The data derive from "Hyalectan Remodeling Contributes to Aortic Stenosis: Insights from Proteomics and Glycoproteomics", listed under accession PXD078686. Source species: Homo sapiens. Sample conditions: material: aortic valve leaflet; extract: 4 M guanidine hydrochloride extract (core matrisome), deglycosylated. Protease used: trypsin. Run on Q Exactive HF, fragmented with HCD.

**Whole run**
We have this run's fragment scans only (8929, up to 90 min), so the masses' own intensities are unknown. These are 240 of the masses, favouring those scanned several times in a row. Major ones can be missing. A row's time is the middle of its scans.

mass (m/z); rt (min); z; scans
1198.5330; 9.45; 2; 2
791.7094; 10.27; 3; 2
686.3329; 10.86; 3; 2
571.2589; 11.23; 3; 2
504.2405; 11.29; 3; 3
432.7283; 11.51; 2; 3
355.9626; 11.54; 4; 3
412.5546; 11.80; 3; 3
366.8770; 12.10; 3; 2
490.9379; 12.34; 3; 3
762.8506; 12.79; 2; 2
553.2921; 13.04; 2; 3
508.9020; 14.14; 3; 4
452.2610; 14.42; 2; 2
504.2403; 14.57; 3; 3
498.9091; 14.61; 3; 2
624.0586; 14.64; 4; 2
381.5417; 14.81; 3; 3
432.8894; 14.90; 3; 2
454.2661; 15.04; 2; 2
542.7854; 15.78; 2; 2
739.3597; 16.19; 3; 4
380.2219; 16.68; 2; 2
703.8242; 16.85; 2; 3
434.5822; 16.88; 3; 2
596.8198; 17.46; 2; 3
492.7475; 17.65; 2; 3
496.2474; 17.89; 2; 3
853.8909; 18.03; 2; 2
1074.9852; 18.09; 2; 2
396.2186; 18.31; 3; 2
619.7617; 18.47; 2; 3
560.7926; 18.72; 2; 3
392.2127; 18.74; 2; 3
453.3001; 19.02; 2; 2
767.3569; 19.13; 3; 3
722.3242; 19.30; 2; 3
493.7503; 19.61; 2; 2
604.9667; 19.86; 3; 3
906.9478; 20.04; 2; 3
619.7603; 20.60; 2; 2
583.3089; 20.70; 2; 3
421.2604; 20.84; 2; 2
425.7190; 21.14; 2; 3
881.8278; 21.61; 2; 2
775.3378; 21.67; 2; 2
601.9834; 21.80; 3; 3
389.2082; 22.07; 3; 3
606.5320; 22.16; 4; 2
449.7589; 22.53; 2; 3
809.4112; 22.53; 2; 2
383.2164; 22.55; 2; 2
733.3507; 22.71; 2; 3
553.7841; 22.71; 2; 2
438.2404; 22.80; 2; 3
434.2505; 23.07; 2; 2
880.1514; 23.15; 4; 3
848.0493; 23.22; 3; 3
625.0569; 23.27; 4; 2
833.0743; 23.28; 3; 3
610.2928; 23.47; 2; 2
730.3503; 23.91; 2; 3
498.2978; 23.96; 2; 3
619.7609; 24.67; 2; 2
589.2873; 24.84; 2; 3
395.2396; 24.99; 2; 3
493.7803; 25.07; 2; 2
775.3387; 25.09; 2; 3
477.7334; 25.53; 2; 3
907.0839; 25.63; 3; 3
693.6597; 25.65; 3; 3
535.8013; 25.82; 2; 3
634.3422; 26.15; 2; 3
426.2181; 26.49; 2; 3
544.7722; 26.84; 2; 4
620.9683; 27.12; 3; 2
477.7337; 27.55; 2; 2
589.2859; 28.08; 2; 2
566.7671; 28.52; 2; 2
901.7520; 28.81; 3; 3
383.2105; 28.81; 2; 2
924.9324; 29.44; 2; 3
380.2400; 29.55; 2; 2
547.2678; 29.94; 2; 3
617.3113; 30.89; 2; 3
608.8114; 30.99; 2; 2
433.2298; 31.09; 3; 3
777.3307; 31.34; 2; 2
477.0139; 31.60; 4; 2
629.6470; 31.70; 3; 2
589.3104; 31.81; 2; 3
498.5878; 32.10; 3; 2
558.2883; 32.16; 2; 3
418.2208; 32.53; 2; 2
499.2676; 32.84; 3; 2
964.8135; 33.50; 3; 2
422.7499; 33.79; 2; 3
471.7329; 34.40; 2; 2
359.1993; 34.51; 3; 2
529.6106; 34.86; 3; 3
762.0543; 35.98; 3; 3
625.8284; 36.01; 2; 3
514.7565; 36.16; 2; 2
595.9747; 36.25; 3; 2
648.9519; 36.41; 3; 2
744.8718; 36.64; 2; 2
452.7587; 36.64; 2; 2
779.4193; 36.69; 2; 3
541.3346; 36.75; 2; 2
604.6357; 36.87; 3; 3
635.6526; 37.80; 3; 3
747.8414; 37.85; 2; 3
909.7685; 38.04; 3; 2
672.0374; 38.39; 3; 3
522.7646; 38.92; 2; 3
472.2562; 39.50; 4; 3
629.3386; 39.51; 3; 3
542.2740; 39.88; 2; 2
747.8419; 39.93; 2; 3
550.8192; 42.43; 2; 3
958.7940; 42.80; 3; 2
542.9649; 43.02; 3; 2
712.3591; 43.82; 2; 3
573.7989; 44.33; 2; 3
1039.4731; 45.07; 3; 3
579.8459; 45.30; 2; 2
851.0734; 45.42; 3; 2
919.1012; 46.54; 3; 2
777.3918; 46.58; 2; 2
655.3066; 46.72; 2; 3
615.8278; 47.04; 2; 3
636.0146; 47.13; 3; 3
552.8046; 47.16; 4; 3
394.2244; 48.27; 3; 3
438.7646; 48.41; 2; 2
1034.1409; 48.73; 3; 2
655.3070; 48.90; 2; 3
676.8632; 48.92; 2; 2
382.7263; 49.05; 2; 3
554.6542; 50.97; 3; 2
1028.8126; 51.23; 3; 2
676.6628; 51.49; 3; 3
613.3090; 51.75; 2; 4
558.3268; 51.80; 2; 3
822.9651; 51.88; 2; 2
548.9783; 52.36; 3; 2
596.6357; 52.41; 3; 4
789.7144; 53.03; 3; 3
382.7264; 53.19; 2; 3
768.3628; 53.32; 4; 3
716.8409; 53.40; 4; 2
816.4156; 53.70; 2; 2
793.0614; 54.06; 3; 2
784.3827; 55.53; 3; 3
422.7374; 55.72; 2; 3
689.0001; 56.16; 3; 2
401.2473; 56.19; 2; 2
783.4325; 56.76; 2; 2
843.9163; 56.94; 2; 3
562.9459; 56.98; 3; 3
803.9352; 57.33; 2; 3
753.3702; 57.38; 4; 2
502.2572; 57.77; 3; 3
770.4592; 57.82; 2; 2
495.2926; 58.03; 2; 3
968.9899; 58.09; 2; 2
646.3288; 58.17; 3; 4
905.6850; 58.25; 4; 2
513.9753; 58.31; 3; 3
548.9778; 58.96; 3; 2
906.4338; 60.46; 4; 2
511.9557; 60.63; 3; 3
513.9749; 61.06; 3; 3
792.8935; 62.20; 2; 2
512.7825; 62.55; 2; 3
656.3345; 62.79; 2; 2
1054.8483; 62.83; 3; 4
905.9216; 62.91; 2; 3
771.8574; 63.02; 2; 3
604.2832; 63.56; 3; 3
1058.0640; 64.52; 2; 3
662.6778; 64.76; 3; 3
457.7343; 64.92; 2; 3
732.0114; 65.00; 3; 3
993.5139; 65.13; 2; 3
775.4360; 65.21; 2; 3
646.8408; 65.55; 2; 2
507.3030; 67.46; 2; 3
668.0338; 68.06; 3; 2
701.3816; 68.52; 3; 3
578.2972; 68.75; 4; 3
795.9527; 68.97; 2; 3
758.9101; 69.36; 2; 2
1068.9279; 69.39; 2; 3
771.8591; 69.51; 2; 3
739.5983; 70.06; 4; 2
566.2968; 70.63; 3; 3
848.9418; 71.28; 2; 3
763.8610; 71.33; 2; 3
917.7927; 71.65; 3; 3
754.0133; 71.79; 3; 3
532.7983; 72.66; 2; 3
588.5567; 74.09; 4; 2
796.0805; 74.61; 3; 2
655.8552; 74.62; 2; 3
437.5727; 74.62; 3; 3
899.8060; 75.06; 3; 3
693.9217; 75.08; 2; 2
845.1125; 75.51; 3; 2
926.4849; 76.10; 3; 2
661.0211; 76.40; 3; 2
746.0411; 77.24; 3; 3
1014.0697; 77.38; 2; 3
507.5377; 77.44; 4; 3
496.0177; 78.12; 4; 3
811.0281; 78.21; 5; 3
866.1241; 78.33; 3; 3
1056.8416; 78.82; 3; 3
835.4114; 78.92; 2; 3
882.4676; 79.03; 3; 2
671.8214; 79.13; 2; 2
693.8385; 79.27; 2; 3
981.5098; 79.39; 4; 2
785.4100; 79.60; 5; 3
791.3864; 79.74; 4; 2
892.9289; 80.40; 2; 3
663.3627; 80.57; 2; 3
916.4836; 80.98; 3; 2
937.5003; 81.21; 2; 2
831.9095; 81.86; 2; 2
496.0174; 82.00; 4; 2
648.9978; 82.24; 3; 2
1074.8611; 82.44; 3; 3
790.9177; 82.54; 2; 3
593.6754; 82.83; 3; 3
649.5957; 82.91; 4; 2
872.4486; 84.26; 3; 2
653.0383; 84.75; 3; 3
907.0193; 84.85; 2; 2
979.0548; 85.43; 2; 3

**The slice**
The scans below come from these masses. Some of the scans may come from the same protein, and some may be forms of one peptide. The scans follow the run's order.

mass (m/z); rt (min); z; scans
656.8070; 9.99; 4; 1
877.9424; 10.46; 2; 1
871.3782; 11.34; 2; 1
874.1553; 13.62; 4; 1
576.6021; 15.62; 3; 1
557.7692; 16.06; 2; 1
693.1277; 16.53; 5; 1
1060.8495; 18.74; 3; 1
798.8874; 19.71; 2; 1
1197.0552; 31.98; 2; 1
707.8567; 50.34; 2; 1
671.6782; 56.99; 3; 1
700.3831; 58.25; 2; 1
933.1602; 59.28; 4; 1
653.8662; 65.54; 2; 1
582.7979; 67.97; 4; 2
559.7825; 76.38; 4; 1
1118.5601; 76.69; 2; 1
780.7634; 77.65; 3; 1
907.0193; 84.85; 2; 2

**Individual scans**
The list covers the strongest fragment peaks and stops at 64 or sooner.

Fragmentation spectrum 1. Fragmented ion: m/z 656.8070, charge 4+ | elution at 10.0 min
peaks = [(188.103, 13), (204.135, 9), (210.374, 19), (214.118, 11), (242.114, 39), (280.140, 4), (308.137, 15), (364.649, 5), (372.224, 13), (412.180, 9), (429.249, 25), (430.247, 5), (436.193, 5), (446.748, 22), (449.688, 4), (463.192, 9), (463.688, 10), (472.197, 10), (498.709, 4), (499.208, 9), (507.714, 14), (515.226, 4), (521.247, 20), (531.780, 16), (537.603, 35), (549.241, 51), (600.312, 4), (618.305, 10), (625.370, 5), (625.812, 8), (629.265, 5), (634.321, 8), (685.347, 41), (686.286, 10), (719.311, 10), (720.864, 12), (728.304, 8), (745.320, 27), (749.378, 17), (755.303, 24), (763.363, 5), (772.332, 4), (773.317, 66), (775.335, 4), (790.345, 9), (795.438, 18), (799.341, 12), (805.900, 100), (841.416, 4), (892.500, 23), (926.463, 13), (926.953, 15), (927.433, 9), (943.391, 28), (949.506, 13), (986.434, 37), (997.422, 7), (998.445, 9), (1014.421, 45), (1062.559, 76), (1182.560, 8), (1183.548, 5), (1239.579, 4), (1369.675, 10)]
Interpreted peaks:
| m/z | ion |
|---|---|
| 204.14 | y2 |
| 372.22 | y4 |
| 429.25 | y5 |
| 625.37 | y7 |
| 795.44 | y9 |
| 892.50 | y10 |
| 446.75 | y10++ |
| 949.51 | y11 |
| 1062.56 | y12 |
| 531.78 | y12++ |
| 600.31 | y13++ |
| 1369.68 | y15 |
| 685.35 | y15++ |
| 720.86 | y16++ |
| 749.38 | y17++ |
| 805.90 | y18++ |
| 537.60 | y18+++ |
| 841.42 | y19++ |
| 926.46 | y21++ |
| 515.23 | b5 |
| 629.27 | b6 |
| 686.29 | b7 |
| 773.32 | b8 |
| 943.39 | b10 |
| 472.20 | b10++ |
| 1014.42 | b11 |
| 507.71 | b11++ |
| 755.30 | b8-H2O |
| 463.19 | b10-H2O++ |
| 463.69 | b10-NH3++ |
| 498.71 | b11-H2O++ |
| 499.21 | b11-NH3++ |
| 745.32 | a8 |
| 986.43 | a11 |
| 242.11 | int(P(ox)GA) |
| 308.14 | int(P(ox)GH) |
| 412.18 | int(P(ox)GAP(ox)G) |
| 549.24 | int(P(ox)GAP(ox)GH) |
Call: GDRGENGSP(ox)GAP(ox)GAP(ox)GHP(ox)GPP(ox)GPVGPAGK, probability 75%; something else, probability 25%

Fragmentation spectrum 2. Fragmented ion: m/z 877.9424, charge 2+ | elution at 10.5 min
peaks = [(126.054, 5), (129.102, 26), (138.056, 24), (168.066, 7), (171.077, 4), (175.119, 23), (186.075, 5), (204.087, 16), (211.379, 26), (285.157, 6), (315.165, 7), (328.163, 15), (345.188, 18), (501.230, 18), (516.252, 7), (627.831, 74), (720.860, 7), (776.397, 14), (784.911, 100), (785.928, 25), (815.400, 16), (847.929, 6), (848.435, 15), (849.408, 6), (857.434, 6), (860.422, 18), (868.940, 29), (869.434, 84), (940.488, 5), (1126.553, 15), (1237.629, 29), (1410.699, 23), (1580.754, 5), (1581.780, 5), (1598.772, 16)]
Interpreted peaks:
| m/z | ion |
|---|---|
| 175.12 | y1 |
| 345.19 | y3 |
| 516.25 | y5 |
| 815.40 | y8 |
| 627.83 | y12++ |
| 720.86 | y14++ |
| 784.91 | y15++ |
| 315.17 | b3 |
| 501.23 | b5 |
| 940.49 | b9 |
| 1126.55 | b11 |
| 1410.70 | b14 |
| 1580.75 | b16 |
| 328.16 | y3-NH3 |
| 1237.63 | y12-NH3 |
| 776.40 | y15-NH3++ |
| 868.94 | parent-H2O++ |
| 869.43 | parent-NH3++ |
| 171.08 | int(P(ox)G) |
| 285.16 | int(IGN) |
Call: GEKGEP(ox)GLRGEIGNP(ox)GR, probability 75%; something else, probability 25%

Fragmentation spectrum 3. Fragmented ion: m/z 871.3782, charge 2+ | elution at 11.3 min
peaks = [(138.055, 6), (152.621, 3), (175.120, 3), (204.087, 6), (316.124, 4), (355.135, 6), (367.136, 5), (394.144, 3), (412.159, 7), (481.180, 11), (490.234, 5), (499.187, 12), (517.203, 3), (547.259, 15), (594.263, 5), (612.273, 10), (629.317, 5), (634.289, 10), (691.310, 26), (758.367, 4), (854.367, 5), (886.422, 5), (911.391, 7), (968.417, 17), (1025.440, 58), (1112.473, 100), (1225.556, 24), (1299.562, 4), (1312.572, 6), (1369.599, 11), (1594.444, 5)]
Interpreted peaks:
| m/z | ion |
|---|---|
| 175.12 | y1 |
| 490.23 | y6 |
| 547.26 | y7 |
| 634.29 | y8 |
| 691.31 | y9 |
| 854.37 | y10 |
| 911.39 | y11 |
| 968.42 | y12 |
| 1025.44 | y13 |
| 1112.47 | y14 |
| 1225.56 | y15 |
| 1312.57 | y16 |
| 1369.60 | y17 |
| 316.12 | b5 |
| 517.20 | b8 |
| 355.14 | b6-H2O |
| 412.16 | b7-H2O |
| 499.19 | b8-H2O |
| 612.27 | b9-H2O |
Call: GGSGGGGSISGGGYGSGGGSGGR, probability 99%

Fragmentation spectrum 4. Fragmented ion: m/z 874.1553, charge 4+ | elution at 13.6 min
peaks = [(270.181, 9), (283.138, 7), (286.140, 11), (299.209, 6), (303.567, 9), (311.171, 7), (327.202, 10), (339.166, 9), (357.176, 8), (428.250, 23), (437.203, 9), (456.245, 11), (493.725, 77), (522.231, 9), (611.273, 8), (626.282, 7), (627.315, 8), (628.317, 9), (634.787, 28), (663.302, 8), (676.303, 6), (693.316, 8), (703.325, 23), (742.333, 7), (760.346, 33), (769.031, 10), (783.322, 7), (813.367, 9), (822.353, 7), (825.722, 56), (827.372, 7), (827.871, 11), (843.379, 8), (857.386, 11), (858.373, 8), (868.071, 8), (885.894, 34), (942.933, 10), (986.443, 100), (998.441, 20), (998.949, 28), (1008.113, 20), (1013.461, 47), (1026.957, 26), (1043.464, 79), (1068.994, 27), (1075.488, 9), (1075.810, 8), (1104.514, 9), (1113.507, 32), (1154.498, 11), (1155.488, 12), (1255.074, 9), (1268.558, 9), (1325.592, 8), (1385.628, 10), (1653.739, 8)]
Interpreted peaks:
| m/z | ion |
|---|---|
| 703.33 | y7 |
| 760.35 | y8 |
| 437.20 | y9++ |
| 986.44 | y10 |
| 493.73 | y10++ |
| 1043.46 | y11 |
| 522.23 | y11++ |
| 1268.56 | y13 |
| 634.79 | y13++ |
| 1325.59 | y14 |
| 663.30 | y14++ |
| 742.33 | y16++ |
| 1653.74 | y18 |
| 827.37 | y18++ |
| 1013.46 | y33+++ |
| 1075.49 | y35+++ |
| 270.18 | b3 |
| 327.20 | b4 |
| 456.25 | b5 |
| 1113.51 | b25++ |
| 1154.50 | y12-NH3 |
| 626.28 | y13-NH3++ |
| 1104.51 | b25-H2O++ |
| 299.21 | a4 |
| 428.25 | a5 |
| 283.14 | int(GPQ) |
| 286.14 | int(VGE) |
| 827.87 | y18++ isotope |
Call: GLVGEP(ox)GP(ox)AGSKGESGNKGEP(ox)GSAGPQGP(ox)P(ox)GPSGEEGK, probability 30%; something else, probability 70%

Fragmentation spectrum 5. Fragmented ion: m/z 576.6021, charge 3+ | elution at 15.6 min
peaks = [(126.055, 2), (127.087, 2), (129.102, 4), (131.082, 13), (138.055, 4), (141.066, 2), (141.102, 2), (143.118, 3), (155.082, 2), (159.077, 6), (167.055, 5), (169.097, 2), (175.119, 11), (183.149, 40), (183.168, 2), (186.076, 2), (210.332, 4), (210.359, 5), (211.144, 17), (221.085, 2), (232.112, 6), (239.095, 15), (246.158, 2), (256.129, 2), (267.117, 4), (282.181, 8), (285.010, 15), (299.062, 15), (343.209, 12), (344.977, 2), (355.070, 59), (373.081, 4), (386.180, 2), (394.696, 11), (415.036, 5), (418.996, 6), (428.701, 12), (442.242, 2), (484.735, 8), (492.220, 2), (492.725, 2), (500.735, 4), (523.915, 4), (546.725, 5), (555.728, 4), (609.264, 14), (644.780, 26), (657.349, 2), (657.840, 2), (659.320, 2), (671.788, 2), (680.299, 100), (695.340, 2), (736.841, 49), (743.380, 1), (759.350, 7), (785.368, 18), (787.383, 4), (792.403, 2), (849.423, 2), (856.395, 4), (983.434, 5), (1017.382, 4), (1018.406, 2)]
Interpreted peaks:
| m/z | ion |
|---|---|
| 175.12 | y1 |
| 246.16 | y2 |
| 343.21 | y3 |
| 394.70 | y6++ |
| 500.74 | y8++ |
| 609.26 | y10++ |
| 644.78 | y11++ |
| 680.30 | y12++ |
| 736.84 | y13++ |
| 785.37 | y14++ |
| 523.92 | y14+++ |
| 159.08 | b2 |
| 256.13 | b3 |
| 386.18 | y6-NH3++ |
| 983.43 | y8-NH3 |
| 492.22 | y8-NH3++ |
| 671.79 | y12-NH3++ |
| 141.07 | b2-H2O |
| 131.08 | a2 |
| 141.10 | int(AP-CO) |
| 169.10 | int(AP) |
| 183.15 | int(PL-CO) |
| 211.14 | int(PL) |
| 282.18 | int(APL) |
| 492.73 | y8-NH3++ isotope |
Call: SAPLAAGC(cam)PDRC(cam)EPAR, probability 99%

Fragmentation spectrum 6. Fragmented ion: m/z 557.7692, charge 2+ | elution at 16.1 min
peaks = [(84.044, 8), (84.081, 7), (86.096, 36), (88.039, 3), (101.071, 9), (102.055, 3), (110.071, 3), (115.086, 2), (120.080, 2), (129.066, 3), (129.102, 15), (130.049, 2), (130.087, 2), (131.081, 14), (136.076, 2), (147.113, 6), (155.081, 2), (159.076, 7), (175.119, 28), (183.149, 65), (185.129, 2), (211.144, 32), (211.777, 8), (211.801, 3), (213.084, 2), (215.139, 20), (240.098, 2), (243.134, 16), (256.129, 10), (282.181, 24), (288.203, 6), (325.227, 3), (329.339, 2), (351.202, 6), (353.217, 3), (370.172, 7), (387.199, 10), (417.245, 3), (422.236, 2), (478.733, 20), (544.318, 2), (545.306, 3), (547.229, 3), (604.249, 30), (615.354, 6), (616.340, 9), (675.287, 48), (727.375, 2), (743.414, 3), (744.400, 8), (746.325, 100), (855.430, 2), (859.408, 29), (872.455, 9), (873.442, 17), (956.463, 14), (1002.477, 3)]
Against scan 5, the neutral mass is about 613.26 Da lighter. Shared peaks include that scan's b2, b3 and y1. Shifted by that mass, divided by the ion's charge: scan 5's y14++ to 478.73 (y9++ here).
Interpreted peaks:
| m/z | ion |
|---|---|
| 175.12 | y1 |
| 387.20 | y3 |
| 547.23 | y4 |
| 604.25 | y5 |
| 675.29 | y6 |
| 746.33 | y7 |
| 859.41 | y8 |
| 956.46 | y9 |
| 478.73 | y9++ |
| 159.08 | b2 |
| 256.13 | b3 |
| 370.17 | y3-NH3 |
| 351.20 | b4-H2O |
| 422.24 | b5-H2O |
| 131.08 | a2 |
| 101.07 | int(AG-CO) |
| 129.07 | int(AG) |
| 183.15 | int(PL-CO) |
| 185.13 | int(LA) |
| 211.14 | int(PL) |
| 282.18 | int(APL) |
| 353.22 | int(APLA) |
| 86.10 | immonium L/I |
| 88.04 | immonium D |
Call: SAPLAAGC(cam)PDR, probability 99%

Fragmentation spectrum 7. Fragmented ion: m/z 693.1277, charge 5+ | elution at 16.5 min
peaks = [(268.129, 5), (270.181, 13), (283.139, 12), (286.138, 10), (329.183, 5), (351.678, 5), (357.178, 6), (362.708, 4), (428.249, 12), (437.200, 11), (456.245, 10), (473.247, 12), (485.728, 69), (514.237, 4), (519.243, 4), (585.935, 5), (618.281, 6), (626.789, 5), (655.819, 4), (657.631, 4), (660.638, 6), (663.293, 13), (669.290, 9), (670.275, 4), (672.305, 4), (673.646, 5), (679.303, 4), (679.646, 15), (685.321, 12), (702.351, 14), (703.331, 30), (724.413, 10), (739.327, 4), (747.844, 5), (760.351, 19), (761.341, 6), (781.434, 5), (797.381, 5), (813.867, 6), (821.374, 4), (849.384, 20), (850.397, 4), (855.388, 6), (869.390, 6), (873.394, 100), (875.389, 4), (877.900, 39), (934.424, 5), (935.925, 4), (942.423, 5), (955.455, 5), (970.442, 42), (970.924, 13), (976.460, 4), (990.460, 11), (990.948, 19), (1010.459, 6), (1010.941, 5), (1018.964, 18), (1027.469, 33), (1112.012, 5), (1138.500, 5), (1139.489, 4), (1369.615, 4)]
Interpreted peaks:
| m/z | ion |
|---|---|
| 519.24 | y5 |
| 703.33 | y7 |
| 760.35 | y8 |
| 873.39 | y9 |
| 437.20 | y9++ |
| 970.44 | y10 |
| 485.73 | y10++ |
| 1027.47 | y11 |
| 514.24 | y11++ |
| 626.79 | y13++ |
| 976.46 | y21++ |
| 270.18 | b3 |
| 456.25 | b5 |
| 685.32 | y7-H2O |
| 855.39 | y9-H2O |
| 1138.50 | y12-NH3 |
| 618.28 | y13-NH3++ |
| 875.39 | y19-NH3++ |
| 428.25 | a5 |
| 268.13 | int(P(ox)GP) |
| 283.14 | int(GPQ) |
| 286.14 | int(VGE) |
Call: GLVGEP(ox)GPAGSKGESGNKGEP(ox)GSAGPQGPP(ox)GPSGEEGK, probability 30%; something else, probability 70%

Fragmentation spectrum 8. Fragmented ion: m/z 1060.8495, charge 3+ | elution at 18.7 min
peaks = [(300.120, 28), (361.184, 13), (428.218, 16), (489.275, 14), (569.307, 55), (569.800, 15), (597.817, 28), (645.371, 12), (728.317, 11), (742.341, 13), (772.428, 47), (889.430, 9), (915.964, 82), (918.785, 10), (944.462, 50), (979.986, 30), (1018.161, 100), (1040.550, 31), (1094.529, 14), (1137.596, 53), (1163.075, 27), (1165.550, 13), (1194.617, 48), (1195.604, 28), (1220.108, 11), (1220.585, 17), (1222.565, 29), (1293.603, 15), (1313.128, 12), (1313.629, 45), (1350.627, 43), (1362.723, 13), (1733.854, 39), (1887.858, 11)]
Interpreted peaks:
| m/z | ion |
|---|---|
| 361.18 | y3 |
| 489.28 | y4 |
| 645.37 | y6 |
| 1040.55 | y10 |
| 1137.60 | y11 |
| 569.31 | y11++ |
| 1194.62 | y12 |
| 597.82 | y12++ |
| 1362.72 | y14 |
| 1733.85 | y19 |
| 915.96 | y20++ |
| 944.46 | y21++ |
| 979.99 | y22++ |
| 1163.08 | y26++ |
| 1220.11 | y28++ |
| 1313.13 | y30++ |
| 1018.16 | y34+++ |
| 742.34 | b8 |
| 1222.57 | b14 |
| 1293.60 | b15 |
| 1350.63 | b16 |
| 300.12 | int(P(ox)GE) |
Call: GAP(ox)GEKGEGGPP(ox)GVAGPP(ox)GGSGPAGPP(ox)GPQGVKGER, probability 35%; something else, probability 65%

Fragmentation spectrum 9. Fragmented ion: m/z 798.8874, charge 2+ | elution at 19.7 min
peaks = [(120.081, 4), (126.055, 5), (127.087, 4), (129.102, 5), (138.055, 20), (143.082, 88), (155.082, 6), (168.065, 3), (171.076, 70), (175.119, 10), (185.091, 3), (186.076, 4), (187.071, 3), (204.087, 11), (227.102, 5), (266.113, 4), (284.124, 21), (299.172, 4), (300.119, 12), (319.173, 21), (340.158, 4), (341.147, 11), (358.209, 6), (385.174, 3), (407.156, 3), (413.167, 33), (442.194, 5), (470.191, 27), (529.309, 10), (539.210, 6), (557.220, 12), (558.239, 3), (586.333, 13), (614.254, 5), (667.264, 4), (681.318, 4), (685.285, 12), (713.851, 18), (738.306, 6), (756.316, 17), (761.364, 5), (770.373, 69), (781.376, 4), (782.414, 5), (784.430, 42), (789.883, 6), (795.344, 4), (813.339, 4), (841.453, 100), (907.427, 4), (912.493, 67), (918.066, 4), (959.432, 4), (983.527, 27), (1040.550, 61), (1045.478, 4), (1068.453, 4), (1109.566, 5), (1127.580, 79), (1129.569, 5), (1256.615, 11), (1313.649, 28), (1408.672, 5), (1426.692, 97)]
Interpreted peaks:
| m/z | ion |
|---|---|
| 175.12 | y1 |
| 319.17 | y3 |
| 529.31 | y5 |
| 586.33 | y6 |
| 784.43 | y8 |
| 841.45 | y9 |
| 912.49 | y10 |
| 983.53 | y11 |
| 1040.55 | y12 |
| 1127.58 | y13 |
| 1256.62 | y14 |
| 1313.65 | y15 |
| 1426.69 | y16 |
| 713.85 | y16++ |
| 770.37 | y17++ |
| 171.08 | b2 |
| 284.12 | b3 |
| 341.15 | b4 |
| 470.19 | b5 |
| 557.22 | b6 |
| 685.29 | b8 |
| 756.32 | b9 |
| 813.34 | b10 |
| 1068.45 | b13 |
| 1109.57 | y13-H2O |
| 1408.67 | y16-H2O |
| 761.36 | y17-H2O++ |
| 266.11 | b3-H2O |
| 539.21 | b6-H2O |
| 667.26 | b8-H2O |
| 738.31 | b9-H2O |
| 143.08 | a2 |
| 442.19 | a5 |
| 789.88 | parent-H2O++ |
| 127.09 | int(GP-CO) |
| 155.08 | int(GP) |
| 187.07 | int(GE) |
| 227.10 | int(P(ox)P(ox)) |
| 300.12 | int(P(ox)GE) |
| 413.17 | int(P(ox)P(ox)GE) |
Call: GP(ox)P(ox)GESGAAGPTGPIGSR, probability 90%

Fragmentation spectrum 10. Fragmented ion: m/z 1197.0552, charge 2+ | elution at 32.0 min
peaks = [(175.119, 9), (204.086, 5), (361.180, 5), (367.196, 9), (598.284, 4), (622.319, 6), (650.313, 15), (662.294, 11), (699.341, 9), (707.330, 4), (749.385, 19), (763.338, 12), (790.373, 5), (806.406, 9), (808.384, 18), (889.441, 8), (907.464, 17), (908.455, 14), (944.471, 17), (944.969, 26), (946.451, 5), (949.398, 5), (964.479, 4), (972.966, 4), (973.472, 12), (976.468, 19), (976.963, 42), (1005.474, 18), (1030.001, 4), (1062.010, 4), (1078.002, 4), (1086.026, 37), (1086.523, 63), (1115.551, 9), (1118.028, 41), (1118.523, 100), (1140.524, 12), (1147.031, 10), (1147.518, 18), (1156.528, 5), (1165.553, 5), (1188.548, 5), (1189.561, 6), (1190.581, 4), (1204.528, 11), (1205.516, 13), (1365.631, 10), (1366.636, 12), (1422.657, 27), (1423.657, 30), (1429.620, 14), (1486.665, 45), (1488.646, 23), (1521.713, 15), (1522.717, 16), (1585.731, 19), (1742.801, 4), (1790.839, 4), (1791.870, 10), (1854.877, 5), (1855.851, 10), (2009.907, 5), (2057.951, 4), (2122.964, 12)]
Interpreted peaks:
| m/z | ion |
|---|---|
| 175.12 | y1 |
| 361.18 | y3 |
| 662.29 | y6 |
| 763.34 | y7 |
| 949.40 | y9 |
| 1147.52 | y11 |
| 1204.53 | y12 |
| 1429.62 | y14 |
| 1486.67 | y15 |
| 1585.73 | y16 |
| 1854.88 | y19 |
| 976.47 | y20++ |
| 1118.03 | y23++ |
| 808.38 | b9 |
| 907.46 | b10 |
| 964.48 | b11 |
| 699.34 | y7-CH4SO |
| 1140.52 | y12-CH4SO |
| 1422.66 | y15-CH4SO |
| 944.47 | y20-CH4SO++ |
| 1086.03 | y23-CH4SO++ |
| 790.37 | b9-H2O |
| 889.44 | b10-H2O |
| 946.45 | b11-H2O |
| 1188.55 | parent-NH3++ |
| 367.20 | int(PP(ox)GV) |
| 944.97 | y20-CH4SO++ isotope |
| 976.96 | y20++ isotope |
| 1086.52 | y23-CH4SO++ isotope |
| 1118.52 | y23++ isotope |
| 1423.66 | y15-CH4SO isotope |
Call: TGP(ox)P(ox)GPP(ox)GVVGPQGPTGETGPM(ox)GER, probability 35%; TGP(ox)P(ox)GPP(ox)GVVGPQGPTGETGP(ox)MGER, probability 30%; something else, probability 35%

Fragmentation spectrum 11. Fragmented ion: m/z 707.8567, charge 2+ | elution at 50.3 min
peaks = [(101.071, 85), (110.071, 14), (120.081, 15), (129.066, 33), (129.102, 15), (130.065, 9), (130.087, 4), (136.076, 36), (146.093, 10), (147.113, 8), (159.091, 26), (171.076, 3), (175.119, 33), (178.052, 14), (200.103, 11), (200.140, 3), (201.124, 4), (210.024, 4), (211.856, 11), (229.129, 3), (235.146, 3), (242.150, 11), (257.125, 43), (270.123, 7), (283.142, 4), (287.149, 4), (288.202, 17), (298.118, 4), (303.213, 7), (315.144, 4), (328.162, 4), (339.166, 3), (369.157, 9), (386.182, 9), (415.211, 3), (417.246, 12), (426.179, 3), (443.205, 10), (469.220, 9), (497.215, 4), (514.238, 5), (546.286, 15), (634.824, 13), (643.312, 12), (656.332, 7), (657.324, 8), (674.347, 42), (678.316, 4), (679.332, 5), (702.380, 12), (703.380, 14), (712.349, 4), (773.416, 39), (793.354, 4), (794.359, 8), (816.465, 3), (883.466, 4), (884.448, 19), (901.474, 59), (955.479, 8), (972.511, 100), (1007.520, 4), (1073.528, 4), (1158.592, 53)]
Interpreted peaks:
| m/z | ion |
|---|---|
| 175.12 | y1 |
| 288.20 | y2 |
| 417.25 | y3 |
| 546.29 | y4 |
| 674.35 | y5 |
| 773.42 | y6 |
| 901.47 | y7 |
| 972.51 | y8 |
| 1158.59 | y9 |
| 129.07 | b2 |
| 257.13 | b3 |
| 443.21 | b4 |
| 514.24 | b5 |
| 656.33 | y5-H2O |
| 657.32 | y5-NH3 |
| 883.47 | y7-H2O |
| 884.45 | y7-NH3 |
| 955.48 | y8-NH3 |
| 634.82 | y10-H2O++ |
| 426.18 | b4-NH3 |
| 497.22 | b5-NH3 |
| 101.07 | a2 |
| 229.13 | a3 |
| 415.21 | a4 |
| 200.10 | int(AQ) |
| 287.15 | int(QW-CO) |
| 315.14 | int(QW) |
| 386.18 | int(AQW) |
| 159.09 | immonium W |
Call: GAQWAQVQEELR, probability 99%

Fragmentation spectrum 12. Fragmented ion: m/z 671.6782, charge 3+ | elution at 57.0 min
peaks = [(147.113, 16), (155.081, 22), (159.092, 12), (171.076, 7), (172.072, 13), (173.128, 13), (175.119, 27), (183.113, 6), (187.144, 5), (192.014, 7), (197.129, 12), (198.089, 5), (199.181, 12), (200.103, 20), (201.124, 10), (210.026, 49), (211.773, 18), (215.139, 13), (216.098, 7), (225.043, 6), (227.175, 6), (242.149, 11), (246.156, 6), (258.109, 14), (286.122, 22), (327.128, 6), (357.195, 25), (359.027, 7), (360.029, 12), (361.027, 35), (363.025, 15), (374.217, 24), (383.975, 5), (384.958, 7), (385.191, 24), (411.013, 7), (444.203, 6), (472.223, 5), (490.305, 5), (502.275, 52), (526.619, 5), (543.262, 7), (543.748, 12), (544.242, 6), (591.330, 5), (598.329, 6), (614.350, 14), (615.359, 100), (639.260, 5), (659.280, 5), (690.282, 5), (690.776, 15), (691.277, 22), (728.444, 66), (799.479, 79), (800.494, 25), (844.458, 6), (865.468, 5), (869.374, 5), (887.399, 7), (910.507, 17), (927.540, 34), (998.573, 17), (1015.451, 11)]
Interpreted peaks:
| m/z | ion |
|---|---|
| 175.12 | y1 |
| 246.16 | y2 |
| 374.22 | y3 |
| 502.28 | y4 |
| 615.36 | y5 |
| 728.44 | y6 |
| 799.48 | y7 |
| 927.54 | y8 |
| 998.57 | y9 |
| 155.08 | b2 |
| 286.12 | b3 |
| 385.19 | b4 |
| 472.22 | b5 |
| 543.26 | b6 |
| 887.40 | b9 |
| 1015.45 | b10 |
| 598.33 | y5-NH3 |
| 910.51 | y8-NH3 |
| 869.37 | b9-H2O |
| 357.20 | a4 |
| 198.09 | int(SQ-H2O) |
| 199.18 | int(IL-CO) |
| 200.10 | int(AQ) |
| 216.10 | int(SQ) |
| 227.18 | int(IL) |
| 242.15 | int(LQ) |
| 258.11 | int(QE) |
Call: GPMVSAQESQAQAILQQAR, probability 99%

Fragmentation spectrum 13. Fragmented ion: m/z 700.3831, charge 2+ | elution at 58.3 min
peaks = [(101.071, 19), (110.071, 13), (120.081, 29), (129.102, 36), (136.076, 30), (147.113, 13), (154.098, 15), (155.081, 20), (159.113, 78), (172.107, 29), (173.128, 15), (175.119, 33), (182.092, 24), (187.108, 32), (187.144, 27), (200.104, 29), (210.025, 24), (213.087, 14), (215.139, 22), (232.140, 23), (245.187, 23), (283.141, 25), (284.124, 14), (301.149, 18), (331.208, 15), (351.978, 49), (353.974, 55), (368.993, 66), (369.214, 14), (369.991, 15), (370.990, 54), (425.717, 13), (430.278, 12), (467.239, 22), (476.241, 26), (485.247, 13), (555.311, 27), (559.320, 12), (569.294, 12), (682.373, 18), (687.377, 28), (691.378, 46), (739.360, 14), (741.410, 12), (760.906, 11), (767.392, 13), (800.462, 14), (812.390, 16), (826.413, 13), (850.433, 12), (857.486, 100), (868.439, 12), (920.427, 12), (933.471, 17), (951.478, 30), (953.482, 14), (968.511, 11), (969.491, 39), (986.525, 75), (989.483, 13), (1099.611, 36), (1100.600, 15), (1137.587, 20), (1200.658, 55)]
Interpreted peaks:
| m/z | ion |
|---|---|
| 175.12 | y1 |
| 232.14 | y2 |
| 331.21 | y3 |
| 430.28 | y4 |
| 559.32 | y5 |
| 687.38 | y6 |
| 800.46 | y7 |
| 857.49 | y8 |
| 986.53 | y9 |
| 1099.61 | y10 |
| 1200.66 | y11 |
| 200.10 | b2 |
| 301.15 | b3 |
| 968.51 | y9-H2O |
| 969.49 | y9-NH3 |
| 485.25 | y9-NH3++ |
| 182.09 | b2-H2O |
| 283.14 | b3-H2O |
| 284.12 | b3-NH3 |
| 101.07 | a1 |
| 172.11 | a2 |
| 691.38 | parent-H2O++ |
| 187.14 | int(TL-CO) |
| 215.14 | int(TL) |
Call: QATLEGLQEVVGR, probability 99%

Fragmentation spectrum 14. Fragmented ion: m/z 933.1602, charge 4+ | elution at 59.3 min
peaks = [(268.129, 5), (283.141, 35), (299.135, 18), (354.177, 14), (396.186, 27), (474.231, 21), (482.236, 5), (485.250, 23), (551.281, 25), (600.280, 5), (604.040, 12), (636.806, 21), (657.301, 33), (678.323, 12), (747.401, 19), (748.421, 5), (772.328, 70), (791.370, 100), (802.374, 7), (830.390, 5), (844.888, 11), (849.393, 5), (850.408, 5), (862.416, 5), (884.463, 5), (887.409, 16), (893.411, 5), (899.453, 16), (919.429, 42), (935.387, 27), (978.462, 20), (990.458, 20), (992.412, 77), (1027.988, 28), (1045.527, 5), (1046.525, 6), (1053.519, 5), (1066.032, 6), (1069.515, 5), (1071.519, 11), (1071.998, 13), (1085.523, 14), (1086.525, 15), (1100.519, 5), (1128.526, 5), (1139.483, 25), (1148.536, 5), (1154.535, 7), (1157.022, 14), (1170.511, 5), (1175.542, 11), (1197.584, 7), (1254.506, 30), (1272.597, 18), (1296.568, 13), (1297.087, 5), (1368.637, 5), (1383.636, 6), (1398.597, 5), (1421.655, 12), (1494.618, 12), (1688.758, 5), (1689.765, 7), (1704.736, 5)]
Interpreted peaks:
| m/z | ion |
|---|---|
| 485.25 | y3 |
| 600.28 | y4 |
| 657.30 | y5 |
| 772.33 | y6 |
| 935.39 | y7 |
| 992.41 | y8 |
| 1139.48 | y9 |
| 1254.51 | y10 |
| 283.14 | b3 |
| 830.39 | b9 |
| 887.41 | b10 |
| 1154.54 | b13 |
| 1421.66 | b16 |
| 1688.76 | b19 |
| 844.89 | b19++ |
| 893.41 | b20++ |
| 978.46 | b22++ |
| 1027.99 | b23++ |
| 1071.52 | b24++ |
| 1128.53 | b26++ |
| 1157.02 | b27++ |
| 1148.54 | b27-NH3++ |
| 268.13 | int(GPP(ox)) |
| 354.18 | int(QGPA) |
| 1689.77 | b19 isotope |
Call: GPQGHQGPAGPP(ox)GP(ox)PGP(ox)PGPP(ox)GVSGGGYDFGYDGDFYR, probability 20%; GPQGHQGPAGP(ox)PGPP(ox)GP(ox)PGPP(ox)GVSGGGYDFGYDGDFYR, probability 20%; GPQGHQGPAGP(ox)PGP(ox)PGPP(ox)GPP(ox)GVSGGGYDFGYDGDFYR, probability 20%; something else, probability 40%

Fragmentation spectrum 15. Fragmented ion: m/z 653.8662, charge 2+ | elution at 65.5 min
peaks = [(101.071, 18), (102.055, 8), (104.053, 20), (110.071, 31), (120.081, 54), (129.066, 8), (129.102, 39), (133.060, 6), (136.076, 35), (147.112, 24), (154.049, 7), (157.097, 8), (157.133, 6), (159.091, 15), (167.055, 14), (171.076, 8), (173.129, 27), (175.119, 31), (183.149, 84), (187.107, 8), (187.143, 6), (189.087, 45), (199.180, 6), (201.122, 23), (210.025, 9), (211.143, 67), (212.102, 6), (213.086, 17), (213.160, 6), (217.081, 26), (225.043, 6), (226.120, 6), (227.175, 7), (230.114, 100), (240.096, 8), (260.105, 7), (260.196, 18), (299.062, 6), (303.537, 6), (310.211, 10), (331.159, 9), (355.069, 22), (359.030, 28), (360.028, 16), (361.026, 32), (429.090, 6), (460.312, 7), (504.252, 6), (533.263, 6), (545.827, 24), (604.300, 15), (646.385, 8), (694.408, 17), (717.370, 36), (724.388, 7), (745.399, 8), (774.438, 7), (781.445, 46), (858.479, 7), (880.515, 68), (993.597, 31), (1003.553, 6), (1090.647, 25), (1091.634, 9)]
Interpreted peaks:
| m/z | ion |
|---|---|
| 147.11 | y1 |
| 260.20 | y2 |
| 460.31 | y4 |
| 694.41 | y6 |
| 781.45 | y7 |
| 880.52 | y8 |
| 993.60 | y9 |
| 1090.65 | y10 |
| 545.83 | y10++ |
| 217.08 | b2 |
| 129.10 | y1-H2O |
| 189.09 | a2 |
| 310.21 | int(PLV) |
| 102.06 | immonium E |
| 120.08 | immonium F |
Call: SEPLVSFSTVLK, probability 99%

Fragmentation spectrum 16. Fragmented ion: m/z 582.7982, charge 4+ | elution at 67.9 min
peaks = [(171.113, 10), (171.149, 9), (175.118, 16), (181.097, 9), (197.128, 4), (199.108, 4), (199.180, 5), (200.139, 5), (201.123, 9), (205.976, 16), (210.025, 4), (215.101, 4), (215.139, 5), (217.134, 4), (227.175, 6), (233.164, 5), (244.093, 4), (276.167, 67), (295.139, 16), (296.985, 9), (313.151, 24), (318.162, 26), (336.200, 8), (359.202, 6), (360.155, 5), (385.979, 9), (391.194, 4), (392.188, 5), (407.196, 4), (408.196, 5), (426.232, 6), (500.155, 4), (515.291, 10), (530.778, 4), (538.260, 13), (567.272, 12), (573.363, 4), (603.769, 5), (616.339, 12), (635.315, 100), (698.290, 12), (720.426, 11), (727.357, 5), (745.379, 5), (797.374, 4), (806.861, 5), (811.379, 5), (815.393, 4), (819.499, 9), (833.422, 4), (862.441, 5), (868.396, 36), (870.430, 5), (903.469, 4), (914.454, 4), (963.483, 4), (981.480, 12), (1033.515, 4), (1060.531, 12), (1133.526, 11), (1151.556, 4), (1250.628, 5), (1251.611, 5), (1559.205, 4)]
Interpreted peaks:
| m/z | ion |
|---|---|
| 175.12 | y1 |
| 276.17 | y2 |
| 391.19 | y3 |
| 538.26 | y4 |
| 635.32 | y5 |
| 318.16 | y5++ |
| 862.44 | y7 |
| 963.48 | y8 |
| 1060.53 | y9 |
| 530.78 | y9++ |
| 336.20 | b3 |
| 698.29 | b6 |
| 811.38 | b7 |
| 868.40 | b8 |
| 981.48 | b9 |
| 1151.56 | b11-H2O |
| 1250.63 | b12-H2O |
| 171.15 | a2 |
| 171.11 | int(LG) |
| 181.10 | int(PT-H2O) |
| 197.13 | int(VP) |
| 199.11 | int(PT) |
| 215.14 | int(LT) |
| 295.14 | int(PTN-H2O) |
| 313.15 | int(PTN) |
| 360.16 | int(PFD) |
| 426.23 | int(PTNI) |
| 500.16 | int(HC(cam)SD) |
Call: VVHC(cam)SDLGLTSVPTNIPFDTR, probability 99%

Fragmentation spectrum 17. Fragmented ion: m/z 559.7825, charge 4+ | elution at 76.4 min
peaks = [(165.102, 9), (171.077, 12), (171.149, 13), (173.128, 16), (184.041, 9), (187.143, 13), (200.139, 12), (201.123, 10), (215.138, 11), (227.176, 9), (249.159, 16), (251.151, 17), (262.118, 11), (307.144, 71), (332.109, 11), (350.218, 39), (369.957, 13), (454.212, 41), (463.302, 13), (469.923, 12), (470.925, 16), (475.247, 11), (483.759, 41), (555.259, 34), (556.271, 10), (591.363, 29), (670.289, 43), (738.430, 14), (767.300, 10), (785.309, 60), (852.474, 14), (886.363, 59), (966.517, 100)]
Interpreted peaks:
| m/z | ion |
|---|---|
| 307.14 | y2 |
| 454.21 | y3 |
| 555.26 | y4 |
| 670.29 | y5 |
| 785.31 | y6 |
| 886.36 | y7 |
| 350.22 | b3 |
| 463.30 | b4 |
| 591.36 | b5 |
| 738.43 | b6 |
| 852.47 | b7 |
| 966.52 | b8 |
| 483.76 | b8++ |
| 767.30 | y6-H2O |
| 475.25 | b8-NH3++ |
| 173.13 | int(SI-CO) |
| 187.14 | int(IT-CO) |
| 201.12 | int(SI) |
| 215.14 | int(IT) |
| 251.15 | int(IH) |
| 262.12 | int(FN) |
| 332.11 | int(TDD) |
Call: VIHLQFNNIASITDDTFC(cam)K, probability 99%

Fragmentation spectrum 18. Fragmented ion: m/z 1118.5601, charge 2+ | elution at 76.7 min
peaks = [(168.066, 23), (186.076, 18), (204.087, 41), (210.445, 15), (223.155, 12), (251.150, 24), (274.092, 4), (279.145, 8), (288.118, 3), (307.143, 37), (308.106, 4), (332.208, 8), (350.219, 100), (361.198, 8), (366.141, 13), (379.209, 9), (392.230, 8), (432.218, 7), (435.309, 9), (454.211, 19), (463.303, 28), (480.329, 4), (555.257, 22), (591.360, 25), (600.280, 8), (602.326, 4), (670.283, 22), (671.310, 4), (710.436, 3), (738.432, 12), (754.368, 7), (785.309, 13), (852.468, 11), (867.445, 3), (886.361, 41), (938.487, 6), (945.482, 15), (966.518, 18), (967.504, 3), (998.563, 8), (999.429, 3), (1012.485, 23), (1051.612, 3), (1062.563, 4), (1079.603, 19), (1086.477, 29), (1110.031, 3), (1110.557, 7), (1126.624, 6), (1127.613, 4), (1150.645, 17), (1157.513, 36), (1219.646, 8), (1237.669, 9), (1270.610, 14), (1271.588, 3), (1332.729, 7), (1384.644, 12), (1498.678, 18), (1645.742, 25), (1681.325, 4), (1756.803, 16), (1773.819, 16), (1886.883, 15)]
Same neutral mass as scan 17, at another charge and at about the same time. Shared peaks include scan 17's b7, b8, y2, y3, y4, y5, y6 and y7.
Interpreted peaks:
| m/z | ion |
|---|---|
| 307.14 | y2 |
| 454.21 | y3 |
| 555.26 | y4 |
| 670.28 | y5 |
| 785.31 | y6 |
| 886.36 | y7 |
| 999.43 | y8 |
| 1086.48 | y9 |
| 1157.51 | y10 |
| 1270.61 | y11 |
| 1384.64 | y12 |
| 1498.68 | y13 |
| 1645.74 | y14 |
| 1773.82 | y15 |
| 1886.88 | y16 |
| 1012.49 | y17++ |
| 350.22 | b3 |
| 463.30 | b4 |
| 591.36 | b5 |
| 738.43 | b6 |
| 852.47 | b7 |
| 966.52 | b8 |
| 1079.60 | b9 |
| 1150.65 | b10 |
| 1237.67 | b11 |
| 1756.80 | y15-NH3 |
| 332.21 | b3-H2O |
| 1062.56 | b9-NH3 |
| 1219.65 | b11-H2O |
| 1332.73 | b12-H2O |
| 435.31 | a4 |
| 710.44 | a6 |
| 1110.03 | parent-NH3++ |
| 223.16 | int(IH-CO) |
| 251.15 | int(IH) |
| 308.11 | int(FC(cam)) |
| 379.21 | int(HLQ) |
Call: VIHLQFNNIASITDDTFC(cam)K, probability 99%

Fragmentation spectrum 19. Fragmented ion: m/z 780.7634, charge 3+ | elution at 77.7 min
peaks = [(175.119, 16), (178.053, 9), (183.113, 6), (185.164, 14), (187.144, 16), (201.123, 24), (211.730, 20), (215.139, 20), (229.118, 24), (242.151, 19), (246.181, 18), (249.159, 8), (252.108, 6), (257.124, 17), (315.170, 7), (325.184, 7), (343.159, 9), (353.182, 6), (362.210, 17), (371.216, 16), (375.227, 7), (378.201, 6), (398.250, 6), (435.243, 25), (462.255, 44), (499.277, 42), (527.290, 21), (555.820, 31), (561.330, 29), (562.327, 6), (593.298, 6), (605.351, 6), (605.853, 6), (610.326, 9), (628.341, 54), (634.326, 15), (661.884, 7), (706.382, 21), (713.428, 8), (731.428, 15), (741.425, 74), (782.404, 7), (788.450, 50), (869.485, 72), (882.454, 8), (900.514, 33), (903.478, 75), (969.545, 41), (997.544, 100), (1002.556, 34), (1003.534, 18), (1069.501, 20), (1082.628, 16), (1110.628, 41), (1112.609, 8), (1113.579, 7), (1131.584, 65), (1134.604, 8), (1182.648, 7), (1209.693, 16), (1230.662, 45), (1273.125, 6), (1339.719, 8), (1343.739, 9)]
Interpreted peaks:
| m/z | ion |
|---|---|
| 246.18 | y2 |
| 375.23 | y3 |
| 462.26 | y4 |
| 561.33 | y5 |
| 731.43 | y7 |
| 788.45 | y8 |
| 903.48 | y9 |
| 1002.56 | y10 |
| 1131.58 | y11 |
| 1230.66 | y12 |
| 1343.74 | y13 |
| 398.25 | b3 |
| 527.29 | b4 |
| 628.34 | b5 |
| 741.43 | b6 |
| 371.22 | b6++ |
| 869.49 | b7 |
| 435.24 | b7++ |
| 997.54 | b8 |
| 499.28 | b8++ |
| 1110.63 | b9 |
| 555.82 | b9++ |
| 1209.69 | b10 |
| 605.35 | b10++ |
| 713.43 | y7-H2O |
| 1113.58 | y11-H2O |
| 610.33 | b5-H2O |
| 362.21 | b6-H2O++ |
| 969.55 | a8 |
| 1082.63 | a9 |
| 187.14 | int(TL-CO) |
| 201.12 | int(VE-CO) |
| 215.14 | int(TL) |
| 229.12 | int(VE) |
| 242.15 | int(QI) |
| 257.12 | int(QQ) |
| 343.16 | int(DGGI) |
| 605.85 | b10++ isotope |
Call: RQIETLQQLVEVDGGIVSEVK, probability 99%

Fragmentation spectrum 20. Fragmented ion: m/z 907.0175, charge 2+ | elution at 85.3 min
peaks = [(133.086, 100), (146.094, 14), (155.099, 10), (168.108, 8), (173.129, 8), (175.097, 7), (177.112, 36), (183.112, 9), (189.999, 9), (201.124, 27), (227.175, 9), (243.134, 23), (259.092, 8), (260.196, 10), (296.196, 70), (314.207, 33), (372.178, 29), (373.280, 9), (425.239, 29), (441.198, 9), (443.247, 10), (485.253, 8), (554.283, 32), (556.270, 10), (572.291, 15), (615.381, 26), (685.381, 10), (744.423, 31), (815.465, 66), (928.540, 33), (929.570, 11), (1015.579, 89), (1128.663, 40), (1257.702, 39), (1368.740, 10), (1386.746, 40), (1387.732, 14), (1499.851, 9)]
Interpreted peaks:
| m/z | ion |
|---|---|
| 260.20 | y2 |
| 373.28 | y3 |
| 615.38 | y5 |
| 744.42 | y6 |
| 815.47 | y7 |
| 928.54 | y8 |
| 1015.58 | y9 |
| 1128.66 | y10 |
| 1257.70 | y11 |
| 1386.75 | y12 |
| 201.12 | b2 |
| 314.21 | b3 |
| 685.38 | b6 |
| 1368.74 | y12-H2O |
| 183.11 | b2-H2O |
| 296.20 | b3-H2O |
| 173.13 | a2 |
| 227.18 | int(LL) |
| 243.13 | int(LE) |
| 259.09 | int(EE) |
| 372.18 | int(LEE) |
| 443.25 | int(SLLE) |
Call: LSLLEELSLAENQLLK, probability 99%

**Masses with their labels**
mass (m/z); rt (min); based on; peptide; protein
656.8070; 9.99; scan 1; GDRGENGSP(ox)GAP(ox)GAP(ox)GHP(ox)GPP(ox)GPVGPAGK (uncertain); COL3A1, if the peptide is right
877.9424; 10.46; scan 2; GEKGEP(ox)GLRGEIGNP(ox)GR (uncertain); COL1A2, if the peptide is right
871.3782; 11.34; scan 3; GGSGGGGSISGGGYGSGGGSGGR; KRT2 (or a close relative), a contaminant
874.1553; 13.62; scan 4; GLVGEP(ox)GP(ox)AGSKGESGNKGEP(ox)GSAGPQGP(ox)P(ox)GPSGEEGK (only a guess); COL1A2, if the peptide is right
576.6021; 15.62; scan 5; SAPLAAGC(cam)PDRC(cam)EPAR; HTRA1
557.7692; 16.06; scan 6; SAPLAAGC(cam)PDR; HTRA1
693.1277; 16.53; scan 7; GLVGEP(ox)GPAGSKGESGNKGEP(ox)GSAGPQGPP(ox)GPSGEEGK (only a guess); COL1A2, if the peptide is right
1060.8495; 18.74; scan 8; GAP(ox)GEKGEGGPP(ox)GVAGPP(ox)GGSGPAGPP(ox)GPQGVKGER (only a guess); COL3A1, if the peptide is right
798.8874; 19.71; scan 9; GP(ox)P(ox)GESGAAGPTGPIGSR; COL1A2
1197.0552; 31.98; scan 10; TGP(ox)P(ox)GPP(ox)GVVGPQGPTGETGPM(ox)GER (only a guess); COL5A1, if the peptide is right
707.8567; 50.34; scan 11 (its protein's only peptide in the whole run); GAQWAQVQEELR; FJX1 (rests on one peptide)
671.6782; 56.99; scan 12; GPMVSAQESQAQAILQQAR; COL5A1
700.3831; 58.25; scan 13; QATLEGLQEVVGR; EMILIN1
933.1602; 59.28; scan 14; GPQGHQGPAGPP(ox)GP(ox)PGP(ox)PGPP(ox)GVSGGGYDFGYDGDFYR (only a guess); COL1A2, if the peptide is right
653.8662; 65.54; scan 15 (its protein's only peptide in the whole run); SEPLVSFSTVLK; NDP (rests on one peptide)
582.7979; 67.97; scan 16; VVHC(cam)SDLGLTSVPTNIPFDTR; ASPN
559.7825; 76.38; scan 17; VIHLQFNNIASITDDTFC(cam)K; OGN
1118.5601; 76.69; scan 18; VIHLQFNNIASITDDTFC(cam)K; OGN
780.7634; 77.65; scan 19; RQIETLQQLVEVDGGIVSEVK; ANGPTL2
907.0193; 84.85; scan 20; LSLLEELSLAENQLLK; OGN

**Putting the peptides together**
- Scans 5 and 6: 2 peptides of Serine protease HTRA1 (HTRA1, Q92743). These scans cover residues 30-45 of its 480 residues.
- Scans 17, 18 and 20: 2 peptides of Mimecan (OGN, P20774). These scans cover residues 166-181 and 238-256 of its 298 residues.